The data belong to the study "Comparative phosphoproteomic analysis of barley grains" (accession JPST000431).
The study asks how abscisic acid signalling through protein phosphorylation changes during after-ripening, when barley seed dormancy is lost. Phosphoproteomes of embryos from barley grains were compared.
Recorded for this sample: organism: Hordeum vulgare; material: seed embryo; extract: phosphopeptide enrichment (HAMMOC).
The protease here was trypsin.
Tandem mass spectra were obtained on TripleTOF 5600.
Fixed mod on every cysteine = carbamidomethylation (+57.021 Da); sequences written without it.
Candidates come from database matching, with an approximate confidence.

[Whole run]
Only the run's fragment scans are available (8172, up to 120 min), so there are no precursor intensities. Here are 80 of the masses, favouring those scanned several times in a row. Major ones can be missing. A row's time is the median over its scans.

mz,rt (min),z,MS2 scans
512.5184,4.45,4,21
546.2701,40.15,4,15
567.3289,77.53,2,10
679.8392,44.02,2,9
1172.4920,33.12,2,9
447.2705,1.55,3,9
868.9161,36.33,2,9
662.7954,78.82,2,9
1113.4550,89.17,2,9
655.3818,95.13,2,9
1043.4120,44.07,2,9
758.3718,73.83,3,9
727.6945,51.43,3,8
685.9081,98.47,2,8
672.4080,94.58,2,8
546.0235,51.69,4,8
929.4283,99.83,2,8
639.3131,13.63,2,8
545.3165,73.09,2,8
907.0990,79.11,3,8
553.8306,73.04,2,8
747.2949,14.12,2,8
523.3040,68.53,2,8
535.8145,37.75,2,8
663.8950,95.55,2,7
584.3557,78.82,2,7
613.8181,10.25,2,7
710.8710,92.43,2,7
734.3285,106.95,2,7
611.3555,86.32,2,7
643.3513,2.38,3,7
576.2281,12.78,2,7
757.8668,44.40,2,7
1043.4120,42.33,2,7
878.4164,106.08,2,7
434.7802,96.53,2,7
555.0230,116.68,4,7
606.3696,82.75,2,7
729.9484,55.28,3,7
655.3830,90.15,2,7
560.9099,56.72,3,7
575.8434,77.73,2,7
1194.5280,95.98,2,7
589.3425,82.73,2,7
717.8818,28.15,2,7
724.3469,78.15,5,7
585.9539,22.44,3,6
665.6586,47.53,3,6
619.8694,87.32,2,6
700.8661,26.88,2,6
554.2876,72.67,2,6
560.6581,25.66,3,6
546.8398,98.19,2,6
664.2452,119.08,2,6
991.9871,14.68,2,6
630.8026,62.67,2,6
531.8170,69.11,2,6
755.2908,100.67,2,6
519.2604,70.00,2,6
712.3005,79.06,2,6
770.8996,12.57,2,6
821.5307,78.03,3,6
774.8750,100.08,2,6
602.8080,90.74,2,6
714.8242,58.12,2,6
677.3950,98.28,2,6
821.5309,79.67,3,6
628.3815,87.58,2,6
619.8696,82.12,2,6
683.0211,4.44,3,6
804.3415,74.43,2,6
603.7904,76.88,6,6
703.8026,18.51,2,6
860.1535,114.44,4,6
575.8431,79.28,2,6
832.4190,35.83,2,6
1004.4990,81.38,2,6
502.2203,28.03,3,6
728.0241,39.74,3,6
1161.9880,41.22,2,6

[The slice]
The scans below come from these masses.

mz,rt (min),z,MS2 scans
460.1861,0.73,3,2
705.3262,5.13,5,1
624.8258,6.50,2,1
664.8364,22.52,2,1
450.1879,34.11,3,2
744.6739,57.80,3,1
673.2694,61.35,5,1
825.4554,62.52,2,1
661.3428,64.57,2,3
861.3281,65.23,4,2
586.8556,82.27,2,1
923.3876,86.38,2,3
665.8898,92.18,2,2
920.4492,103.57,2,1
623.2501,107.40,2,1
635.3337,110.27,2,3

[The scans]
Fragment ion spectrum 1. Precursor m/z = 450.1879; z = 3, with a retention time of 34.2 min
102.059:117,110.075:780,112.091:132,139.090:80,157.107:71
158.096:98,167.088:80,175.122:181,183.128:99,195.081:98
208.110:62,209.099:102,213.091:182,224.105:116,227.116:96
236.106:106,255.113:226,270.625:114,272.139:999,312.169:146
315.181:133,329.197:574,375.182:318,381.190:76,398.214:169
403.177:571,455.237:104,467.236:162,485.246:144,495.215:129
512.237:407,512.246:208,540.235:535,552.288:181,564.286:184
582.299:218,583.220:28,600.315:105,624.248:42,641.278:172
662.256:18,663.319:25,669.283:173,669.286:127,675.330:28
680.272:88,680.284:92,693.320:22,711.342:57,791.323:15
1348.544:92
Annotated peaks:
y1 +R	175.122
y3 +PG	329.197
y5 +SS(ph)	583.220
y6 +P	680.272
b2 +RD	272.139
b3 +M	403.177
b4 +H	540.235
b4^2+	270.625
b5 +E	669.283
y1-NH3	158.096
y3-NH3	312.169
y4-H3PO4	398.214
y5-H3PO4	485.246
y6-H3PO4	582.299
y6-H2O	662.256
y7-H3PO4	711.342
y7-H2O	791.323
b2-NH3	255.113
a3	375.182
a4	512.246
imm H	110.075
Top candidate: RDMHEPSS(ph)PGR
Match confidence: fairly confident

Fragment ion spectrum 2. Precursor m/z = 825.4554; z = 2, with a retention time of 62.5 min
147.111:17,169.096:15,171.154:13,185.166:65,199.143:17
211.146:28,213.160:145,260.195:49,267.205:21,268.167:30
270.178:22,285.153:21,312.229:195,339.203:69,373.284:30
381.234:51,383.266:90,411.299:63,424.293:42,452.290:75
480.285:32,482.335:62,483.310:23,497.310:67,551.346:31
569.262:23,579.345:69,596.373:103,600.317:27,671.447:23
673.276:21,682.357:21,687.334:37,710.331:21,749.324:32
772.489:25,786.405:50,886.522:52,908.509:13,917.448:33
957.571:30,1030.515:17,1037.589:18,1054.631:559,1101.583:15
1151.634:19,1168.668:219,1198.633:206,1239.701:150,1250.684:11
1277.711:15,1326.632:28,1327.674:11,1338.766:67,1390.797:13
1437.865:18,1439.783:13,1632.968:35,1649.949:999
Annotated peaks:
y5	600.317
y6 +S	687.334
y7 +V	786.405
y8 +M	917.448
y9 +L	1030.515
y10 +A	1101.583
y11 +P	1198.633
y14 +LGA	1439.783
b2 +LP	211.146
b5 +LGA	452.290
a5	424.293
Top candidate: LPLGAPALMVSPQAER
Match confidence: fairly confident
Probable co-eluting peptide: VLVVANPANTNALILK, 2+, precursor 825.50. Ions: b2 213.160, b3 312.229, y3 373.284, b4 411.299, b5 482.335, y6 671.447, y10 1054.631

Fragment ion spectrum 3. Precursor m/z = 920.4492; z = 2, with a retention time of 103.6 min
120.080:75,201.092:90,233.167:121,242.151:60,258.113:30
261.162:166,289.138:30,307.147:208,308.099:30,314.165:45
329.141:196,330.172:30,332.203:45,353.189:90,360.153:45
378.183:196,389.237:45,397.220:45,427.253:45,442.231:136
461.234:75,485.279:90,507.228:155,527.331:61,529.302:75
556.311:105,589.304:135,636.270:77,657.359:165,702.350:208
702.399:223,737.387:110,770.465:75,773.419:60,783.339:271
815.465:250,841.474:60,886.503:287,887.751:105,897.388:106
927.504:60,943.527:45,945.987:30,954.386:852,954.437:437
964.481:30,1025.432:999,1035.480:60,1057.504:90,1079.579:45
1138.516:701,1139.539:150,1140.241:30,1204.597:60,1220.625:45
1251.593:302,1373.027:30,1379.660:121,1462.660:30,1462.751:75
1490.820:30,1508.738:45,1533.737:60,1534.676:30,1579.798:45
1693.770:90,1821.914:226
Annotated peaks:
y2 +CK	307.147
y3 +A	378.183
y4 +E	507.228
y5 +E	636.270
y6 +F	783.339
y7 +N	897.388
y8 +G	954.386
y9 +A	1025.432
y10 +L	1138.516
y11 +L	1251.593
y12 +Q	1379.660
b2 +FL	261.162
b3 +A	332.203
b4 +E	461.234
b5 +Q	589.304
b7 +LL	815.465
b8 +A	886.503
b9 +G	943.527
b14	1533.737
b15 +C	1693.770
a2	233.167
internal QL	242.151
internal LAEQ	442.231
imm F	120.080
Top candidate: FLAEQLLAGNFEEACK
Match confidence: confident

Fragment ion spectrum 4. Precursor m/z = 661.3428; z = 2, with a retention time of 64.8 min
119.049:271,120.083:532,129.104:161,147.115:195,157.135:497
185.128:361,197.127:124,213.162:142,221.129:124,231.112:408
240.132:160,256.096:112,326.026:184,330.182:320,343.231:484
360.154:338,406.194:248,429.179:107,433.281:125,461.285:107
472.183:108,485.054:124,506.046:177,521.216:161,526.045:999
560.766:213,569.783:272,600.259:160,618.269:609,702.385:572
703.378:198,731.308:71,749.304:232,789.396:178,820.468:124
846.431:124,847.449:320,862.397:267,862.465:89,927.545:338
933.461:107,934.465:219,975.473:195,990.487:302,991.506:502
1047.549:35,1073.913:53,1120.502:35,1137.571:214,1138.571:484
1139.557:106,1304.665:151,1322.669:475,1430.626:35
Annotated peaks:
y1 +K	147.115
y3 +PV	343.231
y6 +PFD	702.385
y8 +GS	846.431
y9 +S	933.461
y10 +G	990.487
y11 +F	1137.571
b2 +AI	185.128
y11-NH3^2+	560.766
a2	157.135
internal PFD	360.154
imm F	120.083
Top candidate: AIFGSGSPFDPVK
Match confidence: confident

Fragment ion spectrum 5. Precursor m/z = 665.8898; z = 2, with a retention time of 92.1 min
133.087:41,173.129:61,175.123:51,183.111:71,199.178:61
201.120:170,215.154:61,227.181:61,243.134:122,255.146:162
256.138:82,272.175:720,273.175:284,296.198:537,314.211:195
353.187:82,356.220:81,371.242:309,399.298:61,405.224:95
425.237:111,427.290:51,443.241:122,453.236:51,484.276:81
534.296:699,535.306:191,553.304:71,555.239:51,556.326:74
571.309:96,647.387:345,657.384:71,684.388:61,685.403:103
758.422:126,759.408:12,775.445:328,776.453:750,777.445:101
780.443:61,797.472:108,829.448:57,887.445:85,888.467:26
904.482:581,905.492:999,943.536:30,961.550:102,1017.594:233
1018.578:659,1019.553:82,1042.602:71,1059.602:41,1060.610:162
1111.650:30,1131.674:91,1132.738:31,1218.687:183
Annotated peaks:
y2 +PR	272.175
y3 +V	371.242
y4 +Y	534.296
y5 +I	647.387
y6 +Q	775.445
y7 +E	904.482
b2 +LS	201.120
b3 +L	314.211
b4 +L	427.290
b5 +E	556.326
b6 +Q	684.388
b7 +I	797.472
b9 +YV	1059.602
y2-NH3	255.146
y6-NH3	758.422
y7-NH3	887.445
b2-H2O	183.111
b3-H2O	296.198
b7-NH3	780.443
b9-NH3	1042.602
a2	173.129
prec-NH3^2+	657.384
internal LE	243.134
internal LLEQ	484.276
Top candidate: LSLLEQIYVPR
Match confidence: confident

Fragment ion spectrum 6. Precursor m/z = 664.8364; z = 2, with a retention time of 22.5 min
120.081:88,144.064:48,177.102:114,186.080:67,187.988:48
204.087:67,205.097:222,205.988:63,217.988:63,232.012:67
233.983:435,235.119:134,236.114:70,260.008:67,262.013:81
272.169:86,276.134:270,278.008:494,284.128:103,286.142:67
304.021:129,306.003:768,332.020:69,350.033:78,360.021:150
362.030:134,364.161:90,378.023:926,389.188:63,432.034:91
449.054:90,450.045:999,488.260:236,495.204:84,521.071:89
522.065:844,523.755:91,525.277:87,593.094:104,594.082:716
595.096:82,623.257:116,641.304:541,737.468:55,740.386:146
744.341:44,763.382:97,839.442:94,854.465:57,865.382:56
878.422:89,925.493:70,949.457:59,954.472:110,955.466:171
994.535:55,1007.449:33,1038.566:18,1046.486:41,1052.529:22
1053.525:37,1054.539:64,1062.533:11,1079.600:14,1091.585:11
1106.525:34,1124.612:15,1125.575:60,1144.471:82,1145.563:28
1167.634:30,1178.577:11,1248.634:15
Annotated peaks:
y5	641.304
y7 +VV	839.442
y8 +D	954.472
b2 +GF	205.097
b3 +A	276.134
y3-H2O	389.188
a2	177.102
imm F	120.081
Top candidate: GFAVDVVPHEMK
Match confidence: confident

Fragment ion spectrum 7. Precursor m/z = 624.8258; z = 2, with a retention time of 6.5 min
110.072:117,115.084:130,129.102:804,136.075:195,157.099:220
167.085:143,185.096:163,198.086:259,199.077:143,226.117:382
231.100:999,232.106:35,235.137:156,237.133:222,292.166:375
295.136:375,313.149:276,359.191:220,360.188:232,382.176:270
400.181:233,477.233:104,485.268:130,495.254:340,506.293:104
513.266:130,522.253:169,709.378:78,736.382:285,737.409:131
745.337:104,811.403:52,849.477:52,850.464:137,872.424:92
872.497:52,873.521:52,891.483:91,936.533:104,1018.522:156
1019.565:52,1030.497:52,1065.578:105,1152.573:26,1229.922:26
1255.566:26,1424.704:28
Annotated peaks:
y2 +PD	231.100
y3 +K	359.191
y4 +Y	522.253
y6 +IT	736.382
y7 +I	849.477
b3 +SPQ	313.149
b4 +S	400.181
b5 +I	513.266
y6-NH3^2+	360.188
b3-H2O	295.136
b4-H2O	382.176
b5-H2O	495.254
b7-H2O	709.378
a2	157.099
a5	485.268
internal PQ	226.117
internal YK	292.166
internal ITYK	506.293
imm Y	136.075
y2 13C	232.106
Top candidate: SPQSIITYKPD
Match confidence: confident

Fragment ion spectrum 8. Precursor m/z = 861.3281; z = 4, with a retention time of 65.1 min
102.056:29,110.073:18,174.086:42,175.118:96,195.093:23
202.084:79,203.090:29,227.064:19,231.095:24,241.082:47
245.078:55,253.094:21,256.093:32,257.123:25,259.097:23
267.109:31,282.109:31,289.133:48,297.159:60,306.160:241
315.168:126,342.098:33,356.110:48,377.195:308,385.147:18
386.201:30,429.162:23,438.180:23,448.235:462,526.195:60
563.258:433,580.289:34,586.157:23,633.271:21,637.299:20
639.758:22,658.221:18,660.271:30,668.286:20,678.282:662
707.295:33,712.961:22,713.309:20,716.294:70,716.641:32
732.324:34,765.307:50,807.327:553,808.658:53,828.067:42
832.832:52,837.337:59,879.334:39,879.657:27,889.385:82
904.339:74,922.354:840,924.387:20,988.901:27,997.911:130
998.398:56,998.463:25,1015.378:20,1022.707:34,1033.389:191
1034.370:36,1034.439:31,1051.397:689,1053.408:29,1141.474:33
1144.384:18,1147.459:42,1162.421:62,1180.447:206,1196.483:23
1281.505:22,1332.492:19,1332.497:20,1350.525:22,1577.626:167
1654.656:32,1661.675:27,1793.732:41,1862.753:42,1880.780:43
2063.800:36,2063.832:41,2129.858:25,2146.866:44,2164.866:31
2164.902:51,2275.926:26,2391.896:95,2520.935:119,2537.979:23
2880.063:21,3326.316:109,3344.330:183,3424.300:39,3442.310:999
Annotated peaks:
y1 +R	175.118
y2 +M	306.160
y3 +A	377.195
y4 +A	448.235
y5 +D	563.258
y6 +D	678.282
y7 +E	807.327
y8 +D	922.354
y9 +E	1051.397
y9^2+	526.195
y10 +E	1180.447
y11 +T	1281.505
b2 +NS	202.084
b3 +I	315.168
b4 +A	386.201
b6 +GH	580.289
b7 +G	637.299
b9 +HD	889.385
b11 +HD	1141.474
b13^2+ +HG	668.286
b14^2+ +Q	732.324
b18	1793.732
b23	2391.896
b24 +E	2520.935
b25^3+ +D	879.334
b27 +ED	2880.063
b29^3+ +DA	1022.707
y2-NH3	289.133
y6-H2O	660.271
y8-H2O	904.339
y9-H2O	1033.389
y9-NH3	1034.370
y10-H2O	1162.421
y12-H2O	1350.525
b3-H2O	297.159
b16-H2O	1661.675
b19-H3PO4	1862.753
b20-H3PO4^2+	988.901
b21-H3PO4	2063.832
b22-H3PO4	2164.866
b23-H3PO4^2+	1147.459
b25-H3PO4	2537.979
a2	174.086
internal ED-H2O	227.064
internal ED	245.078
internal HD	253.094
imm E	102.056
imm H	110.073
Top candidate: NSIAGHGHDHDHGQDTGGS(ph)NSTEEDEDDAAMR
Match confidence: tentative
Lower-ranked matches: NSIAGHGHDHDHGQDTGGSNS(ph)TEEDEDDAAMR, tentative; NSIAGHGHDHDHGQDT(ph)GGSNSTEEDEDDAAMR, doubtful
Too few site-determining ions to place the modification firmly.

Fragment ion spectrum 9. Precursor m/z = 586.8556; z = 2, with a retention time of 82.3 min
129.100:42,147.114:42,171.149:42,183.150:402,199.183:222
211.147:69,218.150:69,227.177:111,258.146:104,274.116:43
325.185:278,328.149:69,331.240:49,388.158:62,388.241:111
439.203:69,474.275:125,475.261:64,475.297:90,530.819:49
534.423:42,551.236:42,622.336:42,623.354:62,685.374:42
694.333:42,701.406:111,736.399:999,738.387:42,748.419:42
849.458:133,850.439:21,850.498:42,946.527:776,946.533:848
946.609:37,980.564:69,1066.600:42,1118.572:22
Annotated peaks:
y1 +K	147.114
y2 +A	218.150
y3 +L	331.240
y7	736.399
y9 +PI	946.533
b2 +LL	227.177
a2	199.183
internal LP-CO	183.150
internal LP	211.147
internal SGL	258.146
internal PIN	325.185
Top candidate: LLPINFSGLAK
Match confidence: confident

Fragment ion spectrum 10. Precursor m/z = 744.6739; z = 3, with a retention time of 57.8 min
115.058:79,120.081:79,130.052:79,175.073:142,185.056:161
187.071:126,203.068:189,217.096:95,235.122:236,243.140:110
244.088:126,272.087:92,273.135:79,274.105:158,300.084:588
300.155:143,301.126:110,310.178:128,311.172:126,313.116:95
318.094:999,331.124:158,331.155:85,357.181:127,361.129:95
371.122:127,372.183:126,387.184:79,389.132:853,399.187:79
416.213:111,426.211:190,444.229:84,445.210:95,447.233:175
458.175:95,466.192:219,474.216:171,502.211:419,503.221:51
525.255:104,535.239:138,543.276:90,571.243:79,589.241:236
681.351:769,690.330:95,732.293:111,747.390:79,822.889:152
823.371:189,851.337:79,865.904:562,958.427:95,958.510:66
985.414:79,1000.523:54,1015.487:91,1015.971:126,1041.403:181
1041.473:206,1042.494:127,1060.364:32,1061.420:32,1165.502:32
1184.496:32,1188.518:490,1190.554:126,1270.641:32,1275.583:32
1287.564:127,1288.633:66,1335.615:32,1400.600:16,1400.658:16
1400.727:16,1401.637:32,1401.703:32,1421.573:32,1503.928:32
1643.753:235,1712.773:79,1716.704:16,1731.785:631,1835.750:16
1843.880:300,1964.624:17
Annotated peaks:
y2 +YK	310.178
y3 +H	447.233
y5 +PH	681.351
y9	1041.473
y10 +F	1188.518
y12 +LV	1400.658
y15 +GGE	1643.753
y16^2+ +S	865.904
y17 +L	1843.880
y19^2+ +DA	1015.487
b2 +DS	203.068
b3 +D	318.094
b4 +A	389.132
b5 +L	502.211
b6 +S	589.241
y16-H2O	1712.773
b2-H2O	185.056
b3-H2O	300.084
b4-H2O	371.122
b6-H2O	571.243
b14-H2O	1287.564
a2	175.073
internal DA	187.071
internal PH	235.122
internal SDA	274.105
internal DAL	300.155
internal SGGE	331.124
internal GGEL	357.181
imm F	120.081
Top candidate: DSDALSGGELVFGGMDPHHYK
Match confidence: confident

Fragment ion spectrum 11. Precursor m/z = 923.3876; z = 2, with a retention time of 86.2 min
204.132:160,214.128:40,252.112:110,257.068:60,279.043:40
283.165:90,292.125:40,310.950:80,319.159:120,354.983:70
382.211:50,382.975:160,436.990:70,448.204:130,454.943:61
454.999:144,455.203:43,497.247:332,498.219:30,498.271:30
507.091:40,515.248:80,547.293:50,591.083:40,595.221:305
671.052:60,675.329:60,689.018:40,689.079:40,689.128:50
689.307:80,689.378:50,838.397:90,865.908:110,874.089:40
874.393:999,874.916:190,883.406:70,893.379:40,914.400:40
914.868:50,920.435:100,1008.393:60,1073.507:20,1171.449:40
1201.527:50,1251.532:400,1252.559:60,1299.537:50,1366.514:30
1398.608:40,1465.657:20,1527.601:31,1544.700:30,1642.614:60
Annotated peaks:
y2 +GK	204.132
y3 +D	319.159
y4 +E	448.204
y6 +QV	675.329
y7 +Y	838.397
y11	1251.532
y13 +VD	1465.657
b2 +RG	214.128
b5 +S(ph)VD	595.221
b9	1008.393
b10 +Y	1171.449
b13 +QVE	1527.601
b14 +D	1642.614
b5-H3PO4	497.247
b11-H3PO4	1201.527
prec-H3PO4^2+	874.393
prec-NH3^2+	914.868
Top candidate: RGS(ph)VDPSNDYQVEDGK
Match confidence: confident

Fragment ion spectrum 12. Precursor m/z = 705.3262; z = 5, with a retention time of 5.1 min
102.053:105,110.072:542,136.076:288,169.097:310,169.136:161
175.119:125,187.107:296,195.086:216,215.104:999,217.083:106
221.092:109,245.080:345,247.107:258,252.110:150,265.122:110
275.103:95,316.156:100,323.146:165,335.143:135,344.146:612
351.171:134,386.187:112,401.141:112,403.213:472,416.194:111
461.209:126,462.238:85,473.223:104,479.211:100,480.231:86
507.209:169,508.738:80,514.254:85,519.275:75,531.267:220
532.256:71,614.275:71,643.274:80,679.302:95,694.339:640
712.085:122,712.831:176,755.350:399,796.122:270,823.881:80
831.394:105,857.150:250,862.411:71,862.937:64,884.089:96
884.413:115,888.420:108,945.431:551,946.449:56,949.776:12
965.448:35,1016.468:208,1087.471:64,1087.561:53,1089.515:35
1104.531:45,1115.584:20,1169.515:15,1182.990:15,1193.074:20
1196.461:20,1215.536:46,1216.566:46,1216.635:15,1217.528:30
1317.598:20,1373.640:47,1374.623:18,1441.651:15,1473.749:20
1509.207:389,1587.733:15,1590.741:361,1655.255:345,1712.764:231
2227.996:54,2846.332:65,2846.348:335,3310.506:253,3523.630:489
Annotated peaks:
y1 +R	175.119
y3 +PM	403.213
y4 +Q	531.267
y5 +Y	694.339
y6 +H	831.394
y6^2+	416.194
y7 +G	888.420
y8^2+ +G	473.223
y9 +A	1016.468
y9^2+	508.738
y14	1373.640
y18^2+	862.411
y24	2227.996
y30^2+	1374.623
b2 +VD	215.104
b3 +E	344.146
b4 +Y	507.209
b9	945.431
y3-NH3	386.187
y4-NH3	514.254
a2	187.107
a3	316.156
a4	479.211
internal GH	195.086
internal DE-CO	217.083
internal YG	221.092
internal DE	245.080
internal GHG	252.110
internal AGHG	323.146
imm H	110.072
imm Y	136.076
Top candidate: VDEYGNPVAGHGVGTGMGTHGGVGTGAAAGGHYQPMR
Match confidence: fairly confident

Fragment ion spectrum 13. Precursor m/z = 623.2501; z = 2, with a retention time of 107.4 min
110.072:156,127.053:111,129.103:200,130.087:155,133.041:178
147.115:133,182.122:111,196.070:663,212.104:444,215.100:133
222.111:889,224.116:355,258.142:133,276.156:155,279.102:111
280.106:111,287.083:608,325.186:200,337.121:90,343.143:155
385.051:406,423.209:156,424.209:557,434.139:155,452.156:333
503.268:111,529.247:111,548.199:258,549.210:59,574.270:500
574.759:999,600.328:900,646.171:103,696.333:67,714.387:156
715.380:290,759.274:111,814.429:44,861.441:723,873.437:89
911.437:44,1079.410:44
Annotated peaks:
y1 +K	147.115
y2 +E	276.156
y5 +PNL	600.328
y6 +N	714.387
y7 +F	861.441
b3 +S(ph)GC	385.051
b5 +FN	646.171
y1-H2O	129.103
y1-NH3	130.087
y2-H2O	258.142
b2-H3PO4	127.053
b3-H3PO4	287.083
b5-H3PO4	548.199
b7-H3PO4	759.274
prec-H3PO4^2+	574.270
internal PNL	325.186
Top candidate: S(ph)GCFNPNLEK
Match confidence: confident

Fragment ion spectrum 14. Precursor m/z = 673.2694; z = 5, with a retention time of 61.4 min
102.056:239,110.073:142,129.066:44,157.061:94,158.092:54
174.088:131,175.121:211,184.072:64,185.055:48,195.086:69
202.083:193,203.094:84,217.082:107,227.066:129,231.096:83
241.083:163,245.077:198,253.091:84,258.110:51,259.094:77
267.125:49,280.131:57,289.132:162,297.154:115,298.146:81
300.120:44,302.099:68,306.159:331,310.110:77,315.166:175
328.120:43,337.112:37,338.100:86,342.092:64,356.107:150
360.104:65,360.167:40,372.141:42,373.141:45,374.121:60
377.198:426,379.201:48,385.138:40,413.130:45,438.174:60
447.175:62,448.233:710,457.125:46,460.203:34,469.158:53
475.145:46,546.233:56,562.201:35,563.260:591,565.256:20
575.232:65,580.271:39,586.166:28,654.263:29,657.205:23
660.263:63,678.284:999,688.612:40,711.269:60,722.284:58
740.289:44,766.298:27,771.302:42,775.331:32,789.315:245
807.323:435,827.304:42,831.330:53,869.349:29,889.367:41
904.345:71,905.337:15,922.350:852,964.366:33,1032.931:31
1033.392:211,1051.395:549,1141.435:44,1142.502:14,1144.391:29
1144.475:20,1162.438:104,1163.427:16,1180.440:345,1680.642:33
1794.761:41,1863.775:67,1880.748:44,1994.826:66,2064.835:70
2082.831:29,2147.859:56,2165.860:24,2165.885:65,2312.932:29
Annotated peaks:
y1 +R	175.121
y2 +M	306.159
y3 +A	377.198
y4 +A	448.233
y5 +D	563.260
y6 +D	678.284
y7 +E	807.323
y8 +D	922.350
y9 +E	1051.395
y10 +E	1180.440
b2 +NS	202.083
b3 +I	315.166
b19	1880.748
b20 +N	1994.826
b23^3+ +STE	771.302
y1-NH3	158.092
y2-NH3	289.132
y3-NH3	360.167
y5-NH3	546.233
y7-H2O	789.315
y8-H2O	904.345
y8-NH3	905.337
y9-H2O	1033.392
y10-H2O	1162.438
y10-NH3	1163.427
b2-H2O	184.072
b2-NH3	185.055
b3-H2O	297.154
b16-H2O^2+	831.330
b19-NH3	1863.775
b21-NH3	2064.835
b21-NH3^2+	1032.931
b22-NH3	2165.860
a2	174.088
internal AG	129.066
internal GH	195.086
internal DT	217.082
internal ED-H2O	227.066
internal TE	231.096
internal EE-H2O	241.083
internal ED	245.077
internal HD	253.091
internal DAA	258.110
internal EE	259.094
internal DDA	302.099
internal DED-H2O	342.092
internal EED-H2O	356.107
internal DED	360.104
internal EED	374.121
internal DHGQ	438.174
internal HGHD	447.175
imm E	102.056
imm H	110.073
Top candidate: NSIAGHGHDHDHGQDTGGSNSTEEDEDDAAMR
Match confidence: fairly confident

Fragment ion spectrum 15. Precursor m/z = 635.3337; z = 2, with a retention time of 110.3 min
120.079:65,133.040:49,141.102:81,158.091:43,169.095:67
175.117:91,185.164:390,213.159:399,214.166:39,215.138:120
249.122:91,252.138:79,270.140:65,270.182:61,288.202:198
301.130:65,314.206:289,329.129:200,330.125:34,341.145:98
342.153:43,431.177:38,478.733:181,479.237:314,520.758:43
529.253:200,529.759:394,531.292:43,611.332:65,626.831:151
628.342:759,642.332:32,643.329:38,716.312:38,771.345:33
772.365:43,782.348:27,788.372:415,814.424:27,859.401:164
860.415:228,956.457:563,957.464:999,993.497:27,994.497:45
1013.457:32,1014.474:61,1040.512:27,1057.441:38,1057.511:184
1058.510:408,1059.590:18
Annotated peaks:
y1 +R	175.117
y2 +L	288.202
y4 +NE	531.292
y5 +P	628.342
y6 +C	788.372
y7 +A	859.401
y8 +P	956.457
y8^2+	478.733
y9 +T	1057.511
y9^2+	529.253
b2 +VI	213.159
b3 +T	314.206
b6 +PAC	642.332
y1-NH3	158.091
y6-NH3	771.345
a2	185.164
prec-NH3^2+	626.831
internal PA-CO	141.102
internal PA	169.095
internal IT	215.138
internal PAC	329.129
internal PNE	341.145
Top candidate: VITPACPNELR
Match confidence: confident

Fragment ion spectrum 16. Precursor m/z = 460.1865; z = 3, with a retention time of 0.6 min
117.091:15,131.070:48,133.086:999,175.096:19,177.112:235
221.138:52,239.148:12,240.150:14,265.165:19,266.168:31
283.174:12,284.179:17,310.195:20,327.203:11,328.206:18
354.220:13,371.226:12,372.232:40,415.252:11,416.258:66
Annotated peaks:
b3^2+ +(pyro)-QKL	177.112
Top candidate: (pyro)-QKLMSLS(ph)EGS(ph)R
Match confidence: doubtful
Lower-ranked matches: (pyro)-QKLMS(ph)LSEGS(ph)R, doubtful; (pyro)-QKLMS(ph)LS(ph)EGSR, doubtful
Too few site-determining ions to place the modification firmly.

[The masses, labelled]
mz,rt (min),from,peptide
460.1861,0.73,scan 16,(pyro)-QKLMSLS(ph)EGS(ph)R (only a guess)
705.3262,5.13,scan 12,VDEYGNPVAGHGVGTGMGTHGGVGTGAAAGGHYQPMR
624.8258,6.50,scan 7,SPQSIITYKPD
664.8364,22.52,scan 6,GFAVDVVPHEMK
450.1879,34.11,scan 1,RDMHEPSS(ph)PGR
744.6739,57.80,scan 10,DSDALSGGELVFGGMDPHHYK
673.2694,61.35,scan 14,NSIAGHGHDHDHGQDTGGSNSTEEDEDDAAMR
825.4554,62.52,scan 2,LPLGAPALMVSPQAER
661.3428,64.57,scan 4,AIFGSGSPFDPVK
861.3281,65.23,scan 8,NSIAGHGHDHDHGQDTGGS(ph)NSTEEDEDDAAMR (site uncertain)
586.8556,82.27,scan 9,LLPINFSGLAK
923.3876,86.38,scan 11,RGS(ph)VDPSNDYQVEDGK
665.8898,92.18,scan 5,LSLLEQIYVPR
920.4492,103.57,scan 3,FLAEQLLAGNFEEACK
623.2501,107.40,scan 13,S(ph)GCFNPNLEK
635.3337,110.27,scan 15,VITPACPNELR